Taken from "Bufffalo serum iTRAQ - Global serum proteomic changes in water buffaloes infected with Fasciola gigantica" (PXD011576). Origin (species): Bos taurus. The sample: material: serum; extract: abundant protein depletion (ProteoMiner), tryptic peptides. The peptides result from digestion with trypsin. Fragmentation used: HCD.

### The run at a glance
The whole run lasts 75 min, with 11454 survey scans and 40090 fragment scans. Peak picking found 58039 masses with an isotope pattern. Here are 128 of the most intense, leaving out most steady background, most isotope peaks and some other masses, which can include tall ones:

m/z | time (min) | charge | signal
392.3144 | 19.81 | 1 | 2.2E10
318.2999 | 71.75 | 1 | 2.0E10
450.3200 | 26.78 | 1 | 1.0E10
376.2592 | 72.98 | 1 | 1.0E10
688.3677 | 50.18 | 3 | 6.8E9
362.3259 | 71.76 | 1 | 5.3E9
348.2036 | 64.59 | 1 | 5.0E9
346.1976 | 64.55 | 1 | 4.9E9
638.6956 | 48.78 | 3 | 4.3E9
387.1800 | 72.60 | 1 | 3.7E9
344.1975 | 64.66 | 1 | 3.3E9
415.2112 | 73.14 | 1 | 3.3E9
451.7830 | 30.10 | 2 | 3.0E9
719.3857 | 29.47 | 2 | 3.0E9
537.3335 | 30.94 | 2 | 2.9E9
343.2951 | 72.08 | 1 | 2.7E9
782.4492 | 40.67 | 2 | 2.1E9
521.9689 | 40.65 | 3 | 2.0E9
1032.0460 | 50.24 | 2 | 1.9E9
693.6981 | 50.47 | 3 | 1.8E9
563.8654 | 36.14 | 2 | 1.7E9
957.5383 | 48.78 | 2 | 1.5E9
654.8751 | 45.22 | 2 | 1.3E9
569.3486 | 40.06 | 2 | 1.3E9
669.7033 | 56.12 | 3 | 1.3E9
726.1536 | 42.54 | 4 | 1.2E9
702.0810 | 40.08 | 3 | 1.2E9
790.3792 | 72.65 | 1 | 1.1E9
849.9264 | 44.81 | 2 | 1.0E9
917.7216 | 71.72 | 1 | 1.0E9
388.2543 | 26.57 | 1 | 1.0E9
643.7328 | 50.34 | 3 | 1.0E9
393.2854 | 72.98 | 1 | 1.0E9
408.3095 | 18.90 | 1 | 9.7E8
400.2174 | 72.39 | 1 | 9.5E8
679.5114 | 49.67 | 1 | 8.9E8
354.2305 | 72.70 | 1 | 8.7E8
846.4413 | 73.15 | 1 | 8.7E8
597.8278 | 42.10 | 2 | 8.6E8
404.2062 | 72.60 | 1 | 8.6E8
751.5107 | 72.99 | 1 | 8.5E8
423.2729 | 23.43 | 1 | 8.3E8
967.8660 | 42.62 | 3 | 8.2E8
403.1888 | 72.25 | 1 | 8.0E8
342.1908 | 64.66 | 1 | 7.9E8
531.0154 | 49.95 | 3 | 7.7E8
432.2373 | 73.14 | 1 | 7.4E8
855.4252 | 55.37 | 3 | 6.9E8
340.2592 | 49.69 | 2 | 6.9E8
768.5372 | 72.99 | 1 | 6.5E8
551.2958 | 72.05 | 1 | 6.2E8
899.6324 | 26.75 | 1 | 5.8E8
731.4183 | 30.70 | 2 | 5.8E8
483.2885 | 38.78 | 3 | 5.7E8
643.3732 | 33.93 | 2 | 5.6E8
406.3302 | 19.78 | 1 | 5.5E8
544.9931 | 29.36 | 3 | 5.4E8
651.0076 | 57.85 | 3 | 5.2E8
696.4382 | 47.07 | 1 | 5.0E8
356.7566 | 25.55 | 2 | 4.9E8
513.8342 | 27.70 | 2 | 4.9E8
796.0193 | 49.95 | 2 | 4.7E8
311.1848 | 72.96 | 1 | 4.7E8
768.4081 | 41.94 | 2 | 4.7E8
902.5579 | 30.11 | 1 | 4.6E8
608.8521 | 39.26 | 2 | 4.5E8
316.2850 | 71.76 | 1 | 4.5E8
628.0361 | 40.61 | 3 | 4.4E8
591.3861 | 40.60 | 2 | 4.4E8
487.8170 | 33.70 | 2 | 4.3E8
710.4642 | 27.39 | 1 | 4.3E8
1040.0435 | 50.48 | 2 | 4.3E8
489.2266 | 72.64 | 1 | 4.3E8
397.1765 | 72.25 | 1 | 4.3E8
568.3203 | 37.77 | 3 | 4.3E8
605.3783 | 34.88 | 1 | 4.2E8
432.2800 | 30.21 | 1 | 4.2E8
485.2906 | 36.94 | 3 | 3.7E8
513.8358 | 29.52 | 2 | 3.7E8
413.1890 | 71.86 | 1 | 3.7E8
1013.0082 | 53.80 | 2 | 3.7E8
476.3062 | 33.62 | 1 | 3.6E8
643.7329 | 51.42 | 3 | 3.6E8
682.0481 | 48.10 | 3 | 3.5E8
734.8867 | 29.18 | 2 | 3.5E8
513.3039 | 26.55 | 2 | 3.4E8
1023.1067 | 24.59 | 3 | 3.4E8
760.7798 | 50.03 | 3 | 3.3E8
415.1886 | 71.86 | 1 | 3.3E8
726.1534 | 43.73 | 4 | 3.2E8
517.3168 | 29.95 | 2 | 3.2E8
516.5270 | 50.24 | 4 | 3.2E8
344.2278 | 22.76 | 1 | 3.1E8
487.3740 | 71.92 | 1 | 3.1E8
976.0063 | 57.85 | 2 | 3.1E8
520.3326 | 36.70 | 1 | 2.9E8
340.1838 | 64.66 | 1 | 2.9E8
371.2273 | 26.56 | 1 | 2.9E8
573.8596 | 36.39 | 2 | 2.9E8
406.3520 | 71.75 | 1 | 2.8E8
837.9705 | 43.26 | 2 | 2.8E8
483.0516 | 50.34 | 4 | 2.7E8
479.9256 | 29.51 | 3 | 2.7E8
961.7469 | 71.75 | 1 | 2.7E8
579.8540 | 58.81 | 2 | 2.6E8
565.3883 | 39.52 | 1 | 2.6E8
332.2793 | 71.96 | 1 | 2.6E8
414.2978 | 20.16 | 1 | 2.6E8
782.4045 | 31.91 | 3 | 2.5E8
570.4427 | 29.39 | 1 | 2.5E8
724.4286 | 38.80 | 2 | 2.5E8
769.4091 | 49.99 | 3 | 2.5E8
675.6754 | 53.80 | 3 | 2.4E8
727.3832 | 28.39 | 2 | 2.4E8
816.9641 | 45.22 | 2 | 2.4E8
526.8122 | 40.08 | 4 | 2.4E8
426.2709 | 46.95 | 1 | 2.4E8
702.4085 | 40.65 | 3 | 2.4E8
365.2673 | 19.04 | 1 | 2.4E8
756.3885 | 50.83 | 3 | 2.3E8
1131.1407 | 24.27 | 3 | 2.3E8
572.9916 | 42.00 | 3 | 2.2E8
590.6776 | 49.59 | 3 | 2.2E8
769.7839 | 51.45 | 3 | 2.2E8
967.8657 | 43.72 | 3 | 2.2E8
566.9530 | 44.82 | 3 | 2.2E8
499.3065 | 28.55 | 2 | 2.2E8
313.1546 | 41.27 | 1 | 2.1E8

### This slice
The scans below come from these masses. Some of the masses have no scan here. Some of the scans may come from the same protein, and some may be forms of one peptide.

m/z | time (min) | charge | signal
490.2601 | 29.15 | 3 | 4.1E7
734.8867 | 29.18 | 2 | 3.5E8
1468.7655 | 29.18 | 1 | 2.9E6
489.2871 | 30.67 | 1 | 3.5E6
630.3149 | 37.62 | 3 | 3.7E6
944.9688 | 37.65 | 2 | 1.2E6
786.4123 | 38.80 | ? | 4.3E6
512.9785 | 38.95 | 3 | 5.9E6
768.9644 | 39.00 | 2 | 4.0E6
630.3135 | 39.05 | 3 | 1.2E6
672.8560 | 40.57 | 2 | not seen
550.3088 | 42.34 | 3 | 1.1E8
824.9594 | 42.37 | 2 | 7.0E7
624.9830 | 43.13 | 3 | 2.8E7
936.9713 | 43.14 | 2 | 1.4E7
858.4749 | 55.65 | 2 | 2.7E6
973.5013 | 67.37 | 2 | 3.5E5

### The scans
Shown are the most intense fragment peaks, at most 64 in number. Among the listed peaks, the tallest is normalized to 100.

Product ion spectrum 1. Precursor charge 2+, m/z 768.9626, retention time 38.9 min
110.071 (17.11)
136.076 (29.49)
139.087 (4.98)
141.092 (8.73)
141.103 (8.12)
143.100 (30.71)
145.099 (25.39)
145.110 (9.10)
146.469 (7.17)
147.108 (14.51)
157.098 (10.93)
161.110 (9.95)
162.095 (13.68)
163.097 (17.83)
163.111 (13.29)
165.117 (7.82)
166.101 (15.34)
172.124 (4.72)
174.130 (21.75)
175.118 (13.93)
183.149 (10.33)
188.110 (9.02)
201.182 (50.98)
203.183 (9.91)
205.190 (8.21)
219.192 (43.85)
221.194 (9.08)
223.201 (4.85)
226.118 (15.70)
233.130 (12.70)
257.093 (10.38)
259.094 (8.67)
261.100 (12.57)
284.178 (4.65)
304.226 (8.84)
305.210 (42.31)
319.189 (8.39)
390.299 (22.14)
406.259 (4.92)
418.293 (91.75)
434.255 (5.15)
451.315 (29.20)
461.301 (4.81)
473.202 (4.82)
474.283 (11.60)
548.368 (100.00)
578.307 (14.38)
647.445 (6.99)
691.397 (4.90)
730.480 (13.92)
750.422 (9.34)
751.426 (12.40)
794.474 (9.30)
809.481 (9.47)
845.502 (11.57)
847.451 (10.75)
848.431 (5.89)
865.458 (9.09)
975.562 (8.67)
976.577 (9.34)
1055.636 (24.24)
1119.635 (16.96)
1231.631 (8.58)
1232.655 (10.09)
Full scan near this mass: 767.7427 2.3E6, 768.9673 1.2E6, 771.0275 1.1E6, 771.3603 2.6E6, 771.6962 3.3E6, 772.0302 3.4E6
Best hit: (+304.21)-IPLN(+0.98)M(+15.99)VPK(+304.21) (0.95)
Explained peaks:
m/z 548.368: y2
m/z 418.293: b1
m/z 305.210: cleaved tag
m/z 451.315: y1
m/z 1055.636: y7-64
m/z 390.299: a1
m/z 1119.635: y7
m/z 845.502: y5-64
m/z 794.474: y4
m/z 647.445: y3
m/z 473.202: int. PLN(+0.98)M(+15.99)

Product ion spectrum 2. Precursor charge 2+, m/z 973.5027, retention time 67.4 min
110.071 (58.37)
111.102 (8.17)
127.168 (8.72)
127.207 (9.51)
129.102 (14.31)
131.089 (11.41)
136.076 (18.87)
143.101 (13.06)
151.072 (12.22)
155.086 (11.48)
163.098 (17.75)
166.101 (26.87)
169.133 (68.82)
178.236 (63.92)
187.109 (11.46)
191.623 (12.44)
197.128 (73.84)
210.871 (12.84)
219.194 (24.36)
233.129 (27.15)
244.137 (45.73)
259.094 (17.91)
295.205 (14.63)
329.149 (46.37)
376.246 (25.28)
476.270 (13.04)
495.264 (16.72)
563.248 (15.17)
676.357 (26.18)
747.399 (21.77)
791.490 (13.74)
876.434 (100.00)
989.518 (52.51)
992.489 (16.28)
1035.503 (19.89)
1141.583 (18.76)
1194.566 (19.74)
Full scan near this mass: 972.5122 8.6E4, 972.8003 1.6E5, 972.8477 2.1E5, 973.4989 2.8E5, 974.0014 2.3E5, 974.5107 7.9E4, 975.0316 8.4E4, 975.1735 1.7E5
Best hit: (+304.21)-GNAEAELM(+15.99)SVVPVFY (0.55)
Explained peaks:
m/z 876.434: b6
m/z 989.518: b7
m/z 329.149: y2
m/z 676.357: b4
m/z 747.399: b5
m/z 136.076: immonium Y
m/z 476.270: b2

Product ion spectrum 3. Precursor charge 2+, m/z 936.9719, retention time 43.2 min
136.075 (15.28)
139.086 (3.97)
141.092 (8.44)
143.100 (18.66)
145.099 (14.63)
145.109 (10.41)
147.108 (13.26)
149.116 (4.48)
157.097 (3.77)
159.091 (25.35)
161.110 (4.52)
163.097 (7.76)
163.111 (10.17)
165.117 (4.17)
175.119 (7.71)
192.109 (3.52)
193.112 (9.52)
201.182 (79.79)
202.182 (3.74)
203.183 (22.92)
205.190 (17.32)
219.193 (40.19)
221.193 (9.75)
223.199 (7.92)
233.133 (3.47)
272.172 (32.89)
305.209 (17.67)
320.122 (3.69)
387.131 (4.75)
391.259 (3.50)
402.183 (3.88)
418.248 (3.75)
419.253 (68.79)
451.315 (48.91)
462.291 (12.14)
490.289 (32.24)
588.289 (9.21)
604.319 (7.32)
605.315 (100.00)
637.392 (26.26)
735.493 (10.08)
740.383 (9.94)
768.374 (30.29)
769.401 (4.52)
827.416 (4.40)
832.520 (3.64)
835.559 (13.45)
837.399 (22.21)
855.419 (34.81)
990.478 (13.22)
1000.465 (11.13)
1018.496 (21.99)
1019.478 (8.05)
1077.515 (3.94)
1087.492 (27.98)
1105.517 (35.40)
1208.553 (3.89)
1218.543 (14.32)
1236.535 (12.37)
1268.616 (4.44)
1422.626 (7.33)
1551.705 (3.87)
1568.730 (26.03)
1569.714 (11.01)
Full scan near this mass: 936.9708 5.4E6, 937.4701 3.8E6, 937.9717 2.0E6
Best hit: (+304.21)-NADYSYSMWK(+304.21) (0.99)
Explained peaks:
m/z 605.315: b3
m/z 419.253: b1
m/z 451.315: y1
m/z 1105.517: b7
m/z 855.419: b5
m/z 490.289: b2
m/z 768.374: b4
m/z 1087.492: b7-18
m/z 637.392: y2
m/z 159.091: immonium W
m/z 837.399: b5-18
m/z 305.209: cleaved tag
m/z 136.075: immonium Y
m/z 1218.543: b8-18
m/z 1236.535: b8
m/z 462.291: a2
m/z 1000.465: b6-18
m/z 740.383: a4
m/z 588.289: b3-17
m/z 1422.626: b9
m/z 1268.616: y7
m/z 827.416: a5
m/z 1077.515: a7
m/z 1208.553: a8
m/z 391.259: a1

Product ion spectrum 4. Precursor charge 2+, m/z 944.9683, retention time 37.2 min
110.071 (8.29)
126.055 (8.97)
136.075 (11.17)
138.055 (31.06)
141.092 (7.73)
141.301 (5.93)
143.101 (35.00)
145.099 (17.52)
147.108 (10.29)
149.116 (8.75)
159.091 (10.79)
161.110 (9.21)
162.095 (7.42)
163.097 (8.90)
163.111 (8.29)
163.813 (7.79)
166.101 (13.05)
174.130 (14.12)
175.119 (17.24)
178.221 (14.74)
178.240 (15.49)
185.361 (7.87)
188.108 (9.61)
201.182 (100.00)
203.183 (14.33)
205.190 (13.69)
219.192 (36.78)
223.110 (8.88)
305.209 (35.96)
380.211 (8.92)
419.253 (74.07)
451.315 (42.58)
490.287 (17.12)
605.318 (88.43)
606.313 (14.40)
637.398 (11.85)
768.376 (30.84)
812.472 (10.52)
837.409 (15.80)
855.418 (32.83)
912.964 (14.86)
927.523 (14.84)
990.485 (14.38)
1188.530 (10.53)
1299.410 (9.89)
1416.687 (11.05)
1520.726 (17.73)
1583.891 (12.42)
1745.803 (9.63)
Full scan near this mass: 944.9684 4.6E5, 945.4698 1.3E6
Against scan 3, the neutral mass is about 15.99 Da heavier. The peaks in common include scan 3's b1, b2, b3, b4, b5, y1 and y2.
Best hit: (+304.21)-NADYSYSM(+15.99)WK(+304.21) (0.99)
Explained peaks:
m/z 605.318: b3
m/z 419.253: b1
m/z 451.315: y1
m/z 305.209: cleaved tag
m/z 855.418: b5
m/z 768.376: b4
m/z 490.287: b2
m/z 837.409: b5-18
m/z 912.964: parent-64^2
m/z 637.398: y2
m/z 136.075: immonium Y
m/z 159.091: immonium W

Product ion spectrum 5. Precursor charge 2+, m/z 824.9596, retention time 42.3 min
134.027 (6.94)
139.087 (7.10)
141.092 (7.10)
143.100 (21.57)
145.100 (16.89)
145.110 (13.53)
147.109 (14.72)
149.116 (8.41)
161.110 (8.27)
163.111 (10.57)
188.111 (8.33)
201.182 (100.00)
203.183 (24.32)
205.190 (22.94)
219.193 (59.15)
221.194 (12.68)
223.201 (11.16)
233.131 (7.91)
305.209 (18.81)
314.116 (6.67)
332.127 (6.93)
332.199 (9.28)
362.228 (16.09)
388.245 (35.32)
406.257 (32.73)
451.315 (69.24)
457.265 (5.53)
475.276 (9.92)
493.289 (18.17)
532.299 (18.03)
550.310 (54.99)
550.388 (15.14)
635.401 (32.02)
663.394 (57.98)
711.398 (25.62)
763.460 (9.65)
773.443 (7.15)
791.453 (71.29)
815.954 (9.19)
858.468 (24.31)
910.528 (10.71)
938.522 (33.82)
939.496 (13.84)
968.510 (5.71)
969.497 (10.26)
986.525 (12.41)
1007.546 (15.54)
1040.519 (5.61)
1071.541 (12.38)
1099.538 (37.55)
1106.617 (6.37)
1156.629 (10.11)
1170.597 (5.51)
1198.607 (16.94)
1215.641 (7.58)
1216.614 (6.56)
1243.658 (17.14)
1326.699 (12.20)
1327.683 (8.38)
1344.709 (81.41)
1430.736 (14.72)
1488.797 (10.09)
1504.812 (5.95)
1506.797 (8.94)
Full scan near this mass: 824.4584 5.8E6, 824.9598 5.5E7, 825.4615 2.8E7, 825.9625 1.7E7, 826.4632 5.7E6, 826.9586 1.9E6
Best hit: [+304.2054]-TSGIQFC[+58.0055]VK[+304.2054] (0.90)
Explained peaks:
m/z 791.453: b5
m/z 451.315: y1
m/z 663.394: b4
m/z 550.310: b3
m/z 1099.538: b7
m/z 938.522: b6
m/z 406.257: b1
m/z 635.401: a4
m/z 711.398: y3
m/z 858.468: y4
m/z 305.209: cleaved tag
m/z 493.289: b2
m/z 532.299: b3-18
m/z 1243.658: y8
m/z 1198.607: b8
m/z 550.388: y2
m/z 986.525: y5
m/z 1071.541: a7
m/z 910.528: a6
m/z 969.497: y5-17
m/z 1156.629: y7
m/z 475.276: b2-18
m/z 763.460: a5
m/z 815.954: parent-18^2
m/z 773.443: b5-18

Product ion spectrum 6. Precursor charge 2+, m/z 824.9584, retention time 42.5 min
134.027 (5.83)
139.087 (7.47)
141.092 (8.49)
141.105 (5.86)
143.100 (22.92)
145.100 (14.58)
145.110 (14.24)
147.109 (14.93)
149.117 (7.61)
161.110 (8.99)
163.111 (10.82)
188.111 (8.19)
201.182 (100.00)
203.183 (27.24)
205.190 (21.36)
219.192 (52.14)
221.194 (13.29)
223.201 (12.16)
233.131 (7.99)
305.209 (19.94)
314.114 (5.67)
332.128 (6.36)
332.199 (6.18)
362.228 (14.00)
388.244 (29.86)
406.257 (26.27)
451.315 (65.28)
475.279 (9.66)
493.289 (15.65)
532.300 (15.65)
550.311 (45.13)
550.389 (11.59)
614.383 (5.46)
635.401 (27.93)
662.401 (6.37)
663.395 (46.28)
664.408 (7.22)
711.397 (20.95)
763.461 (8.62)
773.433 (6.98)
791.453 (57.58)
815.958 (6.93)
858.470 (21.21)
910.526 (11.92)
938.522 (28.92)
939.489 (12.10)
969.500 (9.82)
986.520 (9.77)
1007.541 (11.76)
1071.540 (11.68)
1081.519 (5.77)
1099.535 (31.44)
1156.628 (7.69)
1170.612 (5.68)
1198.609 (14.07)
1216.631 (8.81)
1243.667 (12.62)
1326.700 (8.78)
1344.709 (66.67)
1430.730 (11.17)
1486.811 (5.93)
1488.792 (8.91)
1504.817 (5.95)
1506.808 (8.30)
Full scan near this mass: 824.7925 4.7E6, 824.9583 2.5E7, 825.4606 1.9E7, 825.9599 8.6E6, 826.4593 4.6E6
Same precursor as scan 5 and at about the same time. Shared peaks include scan 5's b8, y1, y2, y3, y4, y5, y7 and y8.
Best hit: [+304.2054]-TSGIQFC[+58.0055]VK[+304.2054] (0.90)
Explained peaks:
m/z 451.315: y1
m/z 791.453: b5
m/z 663.395: b4
m/z 550.311: b3
m/z 1099.535: b7
m/z 938.522: b6
m/z 635.401: a4
m/z 406.257: b1
m/z 858.470: y4
m/z 711.397: y3
m/z 305.209: cleaved tag
m/z 493.289: b2
m/z 532.300: b3-18
m/z 1198.609: b8
m/z 1243.667: y8
m/z 910.526: a6
m/z 1071.540: a7
m/z 550.389: y2
m/z 969.500: y5-17
m/z 986.520: y5
m/z 475.279: b2-18
m/z 763.461: a5
m/z 1156.628: y7
m/z 815.958: parent-18^2
m/z 1081.519: b7-18
m/z 1170.612: a8

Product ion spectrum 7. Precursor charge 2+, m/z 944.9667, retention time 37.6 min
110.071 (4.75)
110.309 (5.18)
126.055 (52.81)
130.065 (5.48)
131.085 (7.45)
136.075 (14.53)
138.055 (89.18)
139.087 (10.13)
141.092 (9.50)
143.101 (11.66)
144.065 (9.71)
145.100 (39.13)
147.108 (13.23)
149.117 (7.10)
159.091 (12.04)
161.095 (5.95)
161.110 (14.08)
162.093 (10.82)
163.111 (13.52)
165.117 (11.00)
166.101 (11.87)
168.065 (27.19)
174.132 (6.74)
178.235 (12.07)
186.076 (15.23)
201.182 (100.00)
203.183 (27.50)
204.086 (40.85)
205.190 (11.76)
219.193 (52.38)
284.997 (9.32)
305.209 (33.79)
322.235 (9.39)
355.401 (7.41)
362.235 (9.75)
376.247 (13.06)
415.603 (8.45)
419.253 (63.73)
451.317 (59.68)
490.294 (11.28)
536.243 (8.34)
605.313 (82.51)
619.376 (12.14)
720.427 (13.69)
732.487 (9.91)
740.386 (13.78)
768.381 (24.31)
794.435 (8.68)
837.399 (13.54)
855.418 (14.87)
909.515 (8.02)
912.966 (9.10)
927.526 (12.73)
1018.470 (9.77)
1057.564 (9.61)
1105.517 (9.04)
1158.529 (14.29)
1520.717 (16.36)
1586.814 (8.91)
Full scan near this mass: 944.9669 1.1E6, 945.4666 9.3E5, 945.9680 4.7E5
The same precursor as scan 4 and at about the same time. Recurring here: that scan's b1, b2, b3, b4, b5 and y1.
Best hit: (+304.21)-NADYSYSM(+15.99)WK(+304.21) (0.98)
Explained peaks:
m/z 605.313: b3
m/z 419.253: b1
m/z 451.317: y1
m/z 305.209: cleaved tag
m/z 768.381: b4
m/z 855.418: b5
m/z 136.075: immonium Y
m/z 740.386: a4
m/z 720.427: y3-64
m/z 837.399: b5-18
m/z 159.091: immonium W
m/z 490.294: b2
m/z 1018.470: b6
m/z 1057.564: y6-64
m/z 912.966: parent-64^2
m/z 1105.517: b7

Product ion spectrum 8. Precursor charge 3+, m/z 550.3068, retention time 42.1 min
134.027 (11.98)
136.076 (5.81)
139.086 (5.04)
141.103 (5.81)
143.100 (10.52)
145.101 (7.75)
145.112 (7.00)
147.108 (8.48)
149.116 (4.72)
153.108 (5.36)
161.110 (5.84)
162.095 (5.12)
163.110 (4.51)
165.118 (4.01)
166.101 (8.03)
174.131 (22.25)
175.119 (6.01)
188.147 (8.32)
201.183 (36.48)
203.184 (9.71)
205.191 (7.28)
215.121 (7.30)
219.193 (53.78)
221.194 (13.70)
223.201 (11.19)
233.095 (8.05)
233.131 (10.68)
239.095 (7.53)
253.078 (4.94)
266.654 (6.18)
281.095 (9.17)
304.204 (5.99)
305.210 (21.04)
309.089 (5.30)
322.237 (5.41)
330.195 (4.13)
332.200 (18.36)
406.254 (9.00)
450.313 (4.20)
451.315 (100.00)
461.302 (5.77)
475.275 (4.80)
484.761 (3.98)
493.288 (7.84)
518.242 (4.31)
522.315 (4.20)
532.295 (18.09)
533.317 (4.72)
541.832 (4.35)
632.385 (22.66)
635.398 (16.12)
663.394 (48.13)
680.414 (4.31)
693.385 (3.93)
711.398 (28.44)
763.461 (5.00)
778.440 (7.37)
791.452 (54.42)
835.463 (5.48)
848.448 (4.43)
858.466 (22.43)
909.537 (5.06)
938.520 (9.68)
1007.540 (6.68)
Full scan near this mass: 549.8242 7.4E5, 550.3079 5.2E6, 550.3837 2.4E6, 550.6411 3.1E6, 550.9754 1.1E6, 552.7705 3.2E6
Same neutral mass as scan 6, at another charge and at about the same time. Shared peaks include scan 6's b1, b2, b4, b5, b6, y1, y3 and y4.
Best hit: [+304.2054]-TSGIQFC[+58.0055]VK[+304.2054] (0.90)
Explained peaks:
m/z 451.315: y1
m/z 791.452: b5
m/z 663.394: b4
m/z 711.398: y3
m/z 858.466: y4
m/z 305.210: cleaved tag
m/z 532.295: b3-18
m/z 635.398: a4
m/z 938.520: b6
m/z 406.254: b1
m/z 493.288: b2
m/z 763.461: a5
m/z 475.275: b2-18
m/z 522.315: a3
m/z 693.385: y3-18

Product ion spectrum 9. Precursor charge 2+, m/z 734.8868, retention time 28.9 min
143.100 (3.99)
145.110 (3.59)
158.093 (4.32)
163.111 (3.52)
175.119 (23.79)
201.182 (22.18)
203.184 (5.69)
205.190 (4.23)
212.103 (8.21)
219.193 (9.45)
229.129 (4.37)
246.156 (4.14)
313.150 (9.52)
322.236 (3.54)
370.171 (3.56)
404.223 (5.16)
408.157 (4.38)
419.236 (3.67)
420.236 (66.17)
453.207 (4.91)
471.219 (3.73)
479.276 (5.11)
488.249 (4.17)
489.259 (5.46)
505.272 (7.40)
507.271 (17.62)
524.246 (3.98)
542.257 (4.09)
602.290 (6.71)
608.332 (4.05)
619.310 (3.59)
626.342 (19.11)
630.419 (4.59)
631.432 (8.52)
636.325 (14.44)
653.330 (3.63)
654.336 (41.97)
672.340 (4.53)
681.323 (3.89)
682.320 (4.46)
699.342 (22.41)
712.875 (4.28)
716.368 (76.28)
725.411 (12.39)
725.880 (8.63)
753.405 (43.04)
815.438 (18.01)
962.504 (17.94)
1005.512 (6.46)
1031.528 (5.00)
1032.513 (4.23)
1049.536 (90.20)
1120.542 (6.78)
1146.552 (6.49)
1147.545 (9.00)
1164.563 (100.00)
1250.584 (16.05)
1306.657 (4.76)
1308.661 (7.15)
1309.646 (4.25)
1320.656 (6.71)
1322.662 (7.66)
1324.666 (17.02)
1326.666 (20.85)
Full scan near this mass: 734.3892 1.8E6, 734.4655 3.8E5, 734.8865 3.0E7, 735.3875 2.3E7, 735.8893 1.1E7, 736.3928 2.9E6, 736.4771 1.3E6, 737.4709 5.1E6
Best hit: (+304.21)-DSFVPNTGTAR (0.99)
Explained peaks:
m/z 1049.536: y10
m/z 716.368: y7
m/z 420.236: b1
m/z 753.405: b4
m/z 654.336: b3
m/z 175.119: y1
m/z 699.342: y7-17
m/z 626.342: a3
m/z 815.438: y8
m/z 962.504: y9
m/z 507.271: b2
m/z 636.325: b3-18
m/z 725.411: a4
m/z 313.150: int. PNT
m/z 725.880: parent-18^2
m/z 212.103: int. PN
m/z 505.272: y5
m/z 602.290: y6-17
m/z 489.259: b2-18
m/z 404.223: y4
m/z 479.276: a2
m/z 1031.528: y10-18
m/z 229.129: y2-17
m/z 158.093: y1-17
m/z 1032.513: y10-17
m/z 488.249: y5-17
m/z 246.156: y2
m/z 542.257: int. PNTGTA
m/z 471.219: int. PNTGT
m/z 619.310: y6
m/z 370.171: int. PNTG

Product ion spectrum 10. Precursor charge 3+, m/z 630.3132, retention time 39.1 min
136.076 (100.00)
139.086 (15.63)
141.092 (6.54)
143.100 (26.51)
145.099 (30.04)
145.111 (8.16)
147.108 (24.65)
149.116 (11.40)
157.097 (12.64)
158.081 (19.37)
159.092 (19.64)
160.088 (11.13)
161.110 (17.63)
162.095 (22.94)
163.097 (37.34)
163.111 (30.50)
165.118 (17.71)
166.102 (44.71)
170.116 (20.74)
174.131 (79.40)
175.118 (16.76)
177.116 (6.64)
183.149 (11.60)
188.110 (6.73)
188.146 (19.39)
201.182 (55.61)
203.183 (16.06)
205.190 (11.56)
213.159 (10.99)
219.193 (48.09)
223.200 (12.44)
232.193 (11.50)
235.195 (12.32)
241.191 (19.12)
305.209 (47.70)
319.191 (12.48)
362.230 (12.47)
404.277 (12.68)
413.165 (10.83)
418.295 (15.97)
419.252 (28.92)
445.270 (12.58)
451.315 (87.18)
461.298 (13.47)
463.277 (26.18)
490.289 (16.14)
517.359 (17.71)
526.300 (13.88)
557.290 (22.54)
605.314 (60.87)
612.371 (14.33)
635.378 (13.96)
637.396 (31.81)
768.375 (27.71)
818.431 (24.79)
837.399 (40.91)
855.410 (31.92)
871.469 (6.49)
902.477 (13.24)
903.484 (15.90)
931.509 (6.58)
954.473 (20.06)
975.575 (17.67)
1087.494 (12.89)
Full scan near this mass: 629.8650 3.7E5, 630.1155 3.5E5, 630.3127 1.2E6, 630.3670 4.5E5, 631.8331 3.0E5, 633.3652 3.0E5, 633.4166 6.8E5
Same neutral mass as scan 7, at another charge. Shared peaks include that scan's b1, b2, b3, b4, b5 and y1.
Best hit: (+304.21)-NADYSYSM(+15.99)WK(+304.21) (0.99)
Explained peaks:
m/z 136.076: immonium Y
m/z 451.315: y1
m/z 605.314: b3
m/z 305.209: cleaved tag
m/z 837.399: b5-18
m/z 855.410: b5
m/z 637.396: y2
m/z 419.252: b1
m/z 768.375: b4
m/z 159.092: immonium W
m/z 490.289: b2
m/z 1087.494: b7-18

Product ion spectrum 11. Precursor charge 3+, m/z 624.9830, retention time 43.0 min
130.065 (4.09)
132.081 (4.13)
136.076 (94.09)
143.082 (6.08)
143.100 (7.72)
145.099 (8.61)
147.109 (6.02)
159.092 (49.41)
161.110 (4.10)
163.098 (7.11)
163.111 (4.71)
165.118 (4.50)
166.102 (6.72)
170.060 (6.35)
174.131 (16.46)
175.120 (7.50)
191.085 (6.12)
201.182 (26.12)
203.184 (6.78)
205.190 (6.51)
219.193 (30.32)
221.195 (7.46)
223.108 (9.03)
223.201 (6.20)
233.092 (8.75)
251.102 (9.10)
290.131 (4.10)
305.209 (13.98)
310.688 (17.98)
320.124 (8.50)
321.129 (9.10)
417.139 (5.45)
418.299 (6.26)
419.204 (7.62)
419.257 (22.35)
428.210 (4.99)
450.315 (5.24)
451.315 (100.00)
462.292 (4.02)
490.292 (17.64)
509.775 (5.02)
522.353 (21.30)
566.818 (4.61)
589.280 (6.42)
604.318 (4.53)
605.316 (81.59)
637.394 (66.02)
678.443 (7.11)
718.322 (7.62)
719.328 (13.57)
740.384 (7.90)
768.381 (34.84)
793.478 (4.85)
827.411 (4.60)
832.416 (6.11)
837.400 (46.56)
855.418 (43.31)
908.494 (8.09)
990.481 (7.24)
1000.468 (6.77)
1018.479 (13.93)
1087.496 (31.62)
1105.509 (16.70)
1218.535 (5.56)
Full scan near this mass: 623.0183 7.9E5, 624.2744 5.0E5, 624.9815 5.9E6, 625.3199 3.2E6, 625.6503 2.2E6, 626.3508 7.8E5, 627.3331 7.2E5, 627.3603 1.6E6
Same neutral mass as scan 3, at another charge and at about the same time. Shared peaks include scan 3's b1, b2, b3, b4, b5, b7, y1 and y2.
Best hit: (+304.21)-NADYSYSMWK(+304.21) (0.99)
Explained peaks:
m/z 451.315: y1
m/z 136.076: immonium Y
m/z 605.316: b3
m/z 637.394: y2
m/z 159.092: immonium W
m/z 837.400: b5-18
m/z 855.418: b5
m/z 768.381: b4
m/z 1087.496: b7-18
m/z 419.257: b1
m/z 310.688: y2-17^2
m/z 490.292: b2
m/z 1105.509: b7
m/z 1018.479: b6
m/z 719.328: y9-17^2
m/z 251.102: int. YS
m/z 223.108: int. YS-28
m/z 233.092: int. YS-18
m/z 740.384: a4
m/z 990.481: a6
m/z 1000.468: b6-18
m/z 1218.535: b8-18
m/z 509.775: y5^2
m/z 462.292: a2

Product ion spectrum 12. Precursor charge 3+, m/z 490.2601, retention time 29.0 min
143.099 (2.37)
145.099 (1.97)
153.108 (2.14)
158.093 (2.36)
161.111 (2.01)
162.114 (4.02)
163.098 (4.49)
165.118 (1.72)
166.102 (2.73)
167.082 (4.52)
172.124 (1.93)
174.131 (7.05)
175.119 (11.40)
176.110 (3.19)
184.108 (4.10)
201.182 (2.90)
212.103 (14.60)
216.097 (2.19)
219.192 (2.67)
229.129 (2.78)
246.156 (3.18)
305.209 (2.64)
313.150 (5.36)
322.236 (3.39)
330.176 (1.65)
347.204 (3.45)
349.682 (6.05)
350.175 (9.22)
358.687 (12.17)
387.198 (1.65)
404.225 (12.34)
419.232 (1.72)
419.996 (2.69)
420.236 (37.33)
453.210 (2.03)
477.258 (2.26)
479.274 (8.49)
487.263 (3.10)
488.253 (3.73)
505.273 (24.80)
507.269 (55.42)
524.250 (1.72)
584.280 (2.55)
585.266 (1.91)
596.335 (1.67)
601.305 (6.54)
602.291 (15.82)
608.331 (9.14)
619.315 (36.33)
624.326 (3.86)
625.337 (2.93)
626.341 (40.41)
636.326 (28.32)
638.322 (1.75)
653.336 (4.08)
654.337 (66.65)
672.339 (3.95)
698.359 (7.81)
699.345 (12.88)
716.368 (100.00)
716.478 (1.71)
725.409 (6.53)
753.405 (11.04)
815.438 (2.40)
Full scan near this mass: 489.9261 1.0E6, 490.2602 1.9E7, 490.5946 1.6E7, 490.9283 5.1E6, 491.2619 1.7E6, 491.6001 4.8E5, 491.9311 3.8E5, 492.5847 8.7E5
The same neutral mass as scan 9, at another charge and at about the same time. Shared peaks include that scan's b4, y1, y2, y4, y5, y6, y7 and y8.
Best hit: (+304.21)-DSFVPNTGTAR (0.99)
Explained peaks:
m/z 716.368: y7
m/z 654.337: b3
m/z 507.269: b2
m/z 626.341: a3
m/z 420.236: b1
m/z 619.315: y6
m/z 636.326: b3-18
m/z 505.273: y5
m/z 602.291: y6-17
m/z 212.103: int. PN
m/z 699.345: y7-17
m/z 404.225: y4
m/z 358.687: y7^2
m/z 175.119: y1
m/z 753.405: b4
m/z 350.175: y7-17^2
m/z 479.274: a2
m/z 698.359: y7-18
m/z 601.305: y6-18
m/z 725.409: a4
m/z 349.682: y7-18^2
m/z 313.150: int. PNT
m/z 184.108: int. PN-28
m/z 347.204: y3
m/z 246.156: y2
m/z 487.263: y5-18
m/z 229.129: y2-17
m/z 815.438: y8
m/z 158.093: y1-17
m/z 216.097: int. NT
m/z 330.176: y3-17
m/z 387.198: y4-17

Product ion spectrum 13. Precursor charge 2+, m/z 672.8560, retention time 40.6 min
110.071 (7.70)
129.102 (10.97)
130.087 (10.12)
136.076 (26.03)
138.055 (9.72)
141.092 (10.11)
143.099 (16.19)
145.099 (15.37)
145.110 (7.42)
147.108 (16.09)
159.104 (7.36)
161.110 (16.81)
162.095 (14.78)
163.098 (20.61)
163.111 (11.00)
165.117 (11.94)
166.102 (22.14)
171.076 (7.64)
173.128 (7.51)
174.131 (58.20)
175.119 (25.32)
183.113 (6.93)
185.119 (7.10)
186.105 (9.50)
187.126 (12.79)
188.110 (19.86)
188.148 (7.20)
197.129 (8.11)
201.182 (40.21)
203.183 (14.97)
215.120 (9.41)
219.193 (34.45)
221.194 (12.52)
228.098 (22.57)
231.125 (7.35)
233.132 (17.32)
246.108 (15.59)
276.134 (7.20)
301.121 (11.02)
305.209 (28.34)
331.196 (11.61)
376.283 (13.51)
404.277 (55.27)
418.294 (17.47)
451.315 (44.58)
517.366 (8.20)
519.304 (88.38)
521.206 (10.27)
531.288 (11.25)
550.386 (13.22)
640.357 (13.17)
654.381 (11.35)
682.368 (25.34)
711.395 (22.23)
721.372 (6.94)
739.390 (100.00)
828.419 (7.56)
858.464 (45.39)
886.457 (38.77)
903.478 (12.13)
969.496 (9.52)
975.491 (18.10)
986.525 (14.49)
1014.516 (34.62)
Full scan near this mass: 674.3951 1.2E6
Against scan 8, the neutral mass is about 304.20 Da lighter. Recurring here: scan 8's y1, y3 and y4.
Best hit: TSGIQFC[+58.0055]VK[+304.2054] (0.90)
Explained peaks:
m/z 858.464: y4
m/z 451.315: y1
m/z 305.209: cleaved tag
m/z 228.098: b3-18
m/z 711.395: y3
m/z 246.108: b3
m/z 986.525: y5
m/z 550.386: y2
m/z 969.496: y5-17
m/z 171.076: b2-18

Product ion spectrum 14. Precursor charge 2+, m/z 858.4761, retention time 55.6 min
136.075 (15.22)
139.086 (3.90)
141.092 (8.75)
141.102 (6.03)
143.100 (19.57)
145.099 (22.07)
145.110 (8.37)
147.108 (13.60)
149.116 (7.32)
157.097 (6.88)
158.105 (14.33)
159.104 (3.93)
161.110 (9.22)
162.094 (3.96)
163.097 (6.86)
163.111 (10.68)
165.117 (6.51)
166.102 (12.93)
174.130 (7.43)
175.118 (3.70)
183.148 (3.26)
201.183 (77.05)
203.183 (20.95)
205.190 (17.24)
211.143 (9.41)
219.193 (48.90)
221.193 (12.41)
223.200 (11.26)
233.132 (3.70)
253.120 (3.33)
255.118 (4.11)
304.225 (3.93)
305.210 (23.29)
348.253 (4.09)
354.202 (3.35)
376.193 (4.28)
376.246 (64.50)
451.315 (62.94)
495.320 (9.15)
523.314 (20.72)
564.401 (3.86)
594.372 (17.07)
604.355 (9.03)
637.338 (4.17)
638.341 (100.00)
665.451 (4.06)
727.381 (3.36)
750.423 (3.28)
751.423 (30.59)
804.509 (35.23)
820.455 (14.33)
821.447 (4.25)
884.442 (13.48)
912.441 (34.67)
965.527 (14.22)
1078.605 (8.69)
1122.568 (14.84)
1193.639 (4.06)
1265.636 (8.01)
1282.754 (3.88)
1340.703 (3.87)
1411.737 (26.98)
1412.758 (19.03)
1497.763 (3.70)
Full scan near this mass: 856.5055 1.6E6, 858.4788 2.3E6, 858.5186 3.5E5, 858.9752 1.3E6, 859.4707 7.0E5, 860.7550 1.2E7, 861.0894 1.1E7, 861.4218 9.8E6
Best hit: [+304.2054]-AFDIC[+58.0055]PLE[+14.0157]K[+304.2054] (0.40)
Explained peaks:
m/z 638.341: b3
m/z 376.246: b1
m/z 451.315: y1
m/z 804.509: y4
m/z 912.441: b5
m/z 751.423: b4
m/z 305.210: cleaved tag
m/z 523.314: b2
m/z 594.372: y2
m/z 1122.568: b7
m/z 965.527: y5
m/z 884.442: a5
m/z 211.143: int. PL
m/z 495.320: a2
m/z 1078.605: y6
m/z 1265.636: b8
m/z 348.253: a1
m/z 1193.639: y7
m/z 1340.703: y8
m/z 354.202: int. PLE[+14.0157]
m/z 183.148: int. PL-28

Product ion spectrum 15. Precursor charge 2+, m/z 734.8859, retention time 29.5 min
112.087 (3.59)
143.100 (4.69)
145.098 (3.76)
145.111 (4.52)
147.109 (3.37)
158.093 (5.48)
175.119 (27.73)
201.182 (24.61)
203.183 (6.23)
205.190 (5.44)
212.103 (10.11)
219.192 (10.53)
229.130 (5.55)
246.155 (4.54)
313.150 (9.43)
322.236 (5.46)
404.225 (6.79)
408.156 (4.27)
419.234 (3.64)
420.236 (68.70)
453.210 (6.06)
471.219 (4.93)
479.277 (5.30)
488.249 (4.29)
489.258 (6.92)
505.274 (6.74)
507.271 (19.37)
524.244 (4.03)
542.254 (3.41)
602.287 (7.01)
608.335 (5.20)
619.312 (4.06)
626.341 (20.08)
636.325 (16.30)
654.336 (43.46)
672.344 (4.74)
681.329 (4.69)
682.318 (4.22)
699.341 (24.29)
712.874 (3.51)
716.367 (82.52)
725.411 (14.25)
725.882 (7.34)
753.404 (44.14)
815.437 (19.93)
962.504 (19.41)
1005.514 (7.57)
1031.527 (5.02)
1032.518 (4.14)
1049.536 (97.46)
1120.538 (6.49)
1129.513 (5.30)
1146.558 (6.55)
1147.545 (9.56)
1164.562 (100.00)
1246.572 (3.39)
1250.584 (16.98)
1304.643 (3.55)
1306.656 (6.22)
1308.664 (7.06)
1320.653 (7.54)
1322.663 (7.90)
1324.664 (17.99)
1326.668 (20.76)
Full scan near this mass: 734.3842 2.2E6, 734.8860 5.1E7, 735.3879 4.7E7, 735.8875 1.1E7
The same neutral mass as scan 12, at another charge and at about the same time. Shared peaks include that scan's b4, y1, y2, y4, y5, y6, y7 and y8.
Best hit: (+304.21)-DSFVPNTGTAR (0.99)
Explained peaks:
m/z 1049.536: y10
m/z 716.367: y7
m/z 420.236: b1
m/z 753.404: b4
m/z 654.336: b3
m/z 175.119: y1
m/z 699.341: y7-17
m/z 626.341: a3
m/z 815.437: y8
m/z 962.504: y9
m/z 507.271: b2
m/z 636.325: b3-18
m/z 725.411: a4
m/z 212.103: int. PN
m/z 313.150: int. PNT
m/z 725.882: parent-18^2
m/z 602.287: y6-17
m/z 489.258: b2-18
m/z 404.225: y4
m/z 505.274: y5
m/z 229.130: y2-17
m/z 158.093: y1-17
m/z 479.277: a2
m/z 1031.527: y10-18
m/z 471.219: int. PNTGT
m/z 246.155: y2
m/z 488.249: y5-17
m/z 1032.518: y10-17
m/z 619.312: y6
m/z 112.087: immonium R-17
m/z 542.254: int. PNTGTA

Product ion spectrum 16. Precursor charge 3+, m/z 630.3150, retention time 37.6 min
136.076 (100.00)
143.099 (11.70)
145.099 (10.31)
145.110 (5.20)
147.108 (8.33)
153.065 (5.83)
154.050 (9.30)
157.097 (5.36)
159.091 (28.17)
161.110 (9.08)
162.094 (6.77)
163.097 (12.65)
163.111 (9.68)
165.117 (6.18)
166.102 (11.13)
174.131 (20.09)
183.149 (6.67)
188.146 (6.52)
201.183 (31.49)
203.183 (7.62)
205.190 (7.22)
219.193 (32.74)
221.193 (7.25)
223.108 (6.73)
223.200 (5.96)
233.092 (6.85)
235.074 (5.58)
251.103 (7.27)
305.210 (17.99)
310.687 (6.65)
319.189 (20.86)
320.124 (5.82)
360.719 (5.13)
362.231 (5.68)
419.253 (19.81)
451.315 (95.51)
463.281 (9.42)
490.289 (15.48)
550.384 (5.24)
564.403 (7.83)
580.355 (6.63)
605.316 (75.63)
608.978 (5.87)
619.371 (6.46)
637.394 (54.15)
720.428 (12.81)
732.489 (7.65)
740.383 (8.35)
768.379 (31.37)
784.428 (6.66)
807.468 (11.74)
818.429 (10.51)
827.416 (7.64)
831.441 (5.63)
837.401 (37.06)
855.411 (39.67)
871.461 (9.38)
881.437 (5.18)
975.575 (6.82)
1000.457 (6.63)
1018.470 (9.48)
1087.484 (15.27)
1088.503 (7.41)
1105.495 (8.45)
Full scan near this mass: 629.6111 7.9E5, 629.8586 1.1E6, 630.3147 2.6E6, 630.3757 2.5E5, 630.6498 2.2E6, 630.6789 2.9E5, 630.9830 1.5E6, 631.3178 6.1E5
The same neutral mass as scan 4, in a different charge state and at about the same time. Recurring here: that scan's b1, b2, b3, b4, b5, y1 and y2.
Best hit: (+304.21)-NADYSYSM(+15.99)WK(+304.21) (0.99)
Explained peaks:
m/z 136.076: immonium Y
m/z 451.315: y1
m/z 605.316: b3
m/z 637.394: y2
m/z 855.411: b5
m/z 837.401: b5-18
m/z 768.379: b4
m/z 159.091: immonium W
m/z 419.253: b1
m/z 305.210: cleaved tag
m/z 490.289: b2
m/z 1087.484: b7-18
m/z 720.428: y3-64
m/z 1018.470: b6
m/z 871.461: y4
m/z 1105.495: b7
m/z 740.383: a4
m/z 827.416: a5
m/z 251.103: int. YS
m/z 233.092: int. YS-18
m/z 223.108: int. YS-28
m/z 784.428: y3
m/z 310.687: y2-17^2
m/z 1000.457: b6-18
m/z 608.978: parent-64^3
m/z 235.074: int. SM(+15.99)

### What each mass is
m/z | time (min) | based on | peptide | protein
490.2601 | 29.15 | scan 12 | (+304.21)-DSFVPNTGTAR | Complement C5 (F1MY85)
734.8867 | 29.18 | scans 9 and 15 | (+304.21)-DSFVPNTGTAR | Complement C5 (F1MY85)
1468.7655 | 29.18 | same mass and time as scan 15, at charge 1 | (+304.21)-DSFVPNTGTAR | Complement C5 (F1MY85)
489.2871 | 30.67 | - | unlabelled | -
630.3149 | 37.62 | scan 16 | (+304.21)-NADYSYSM(+15.99)WK(+304.21) | Complement C5 (F1MY85)
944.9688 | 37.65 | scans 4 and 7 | (+304.21)-NADYSYSM(+15.99)WK(+304.21) | Complement C5 (F1MY85)
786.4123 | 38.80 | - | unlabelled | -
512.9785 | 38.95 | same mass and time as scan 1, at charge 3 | (+304.21)-IPLN(+0.98)M(+15.99)VPK(+304.21) | Complement C5 (F1MY85)
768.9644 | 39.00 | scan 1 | (+304.21)-IPLN(+0.98)M(+15.99)VPK(+304.21) | Complement C5 (F1MY85)
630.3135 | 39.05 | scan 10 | (+304.21)-NADYSYSM(+15.99)WK(+304.21) | Complement C5 (F1MY85)
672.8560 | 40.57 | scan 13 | TSGIQFC[+58.0055]VK[+304.2054] | Complement C5 (F1MY85)
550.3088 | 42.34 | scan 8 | [+304.2054]-TSGIQFC[+58.0055]VK[+304.2054] | Complement C5 (F1MY85)
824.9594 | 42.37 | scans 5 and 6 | [+304.2054]-TSGIQFC[+58.0055]VK[+304.2054] | Complement C5 (F1MY85)
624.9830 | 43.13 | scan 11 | (+304.21)-NADYSYSMWK(+304.21) | Complement C5 (F1MY85)
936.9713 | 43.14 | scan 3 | (+304.21)-NADYSYSMWK(+304.21) | Complement C5 (F1MY85)
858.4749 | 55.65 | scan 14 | [+304.2054]-AFDIC[+58.0055]PLE[+14.0157]K[+304.2054] (only a guess) | Complement C5 (F1MY85), if the peptide is right
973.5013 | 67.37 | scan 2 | (+304.21)-GNAEAELM(+15.99)SVVPVFY (uncertain) | Complement C5 (F1MY85), if the peptide is right

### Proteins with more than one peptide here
- Scans 1, 3, 4, 5, 6, 7, 8, 9, 10, 11, 12, 13, 15 and 16: 4 peptides of Complement C5 (C5, F1MY85, Bos taurus). These scans cover residues 850-858, 963-970, 1061-1070 and 1236-1246 of its 1677 residues. Scans 2 and 14 may belong here too.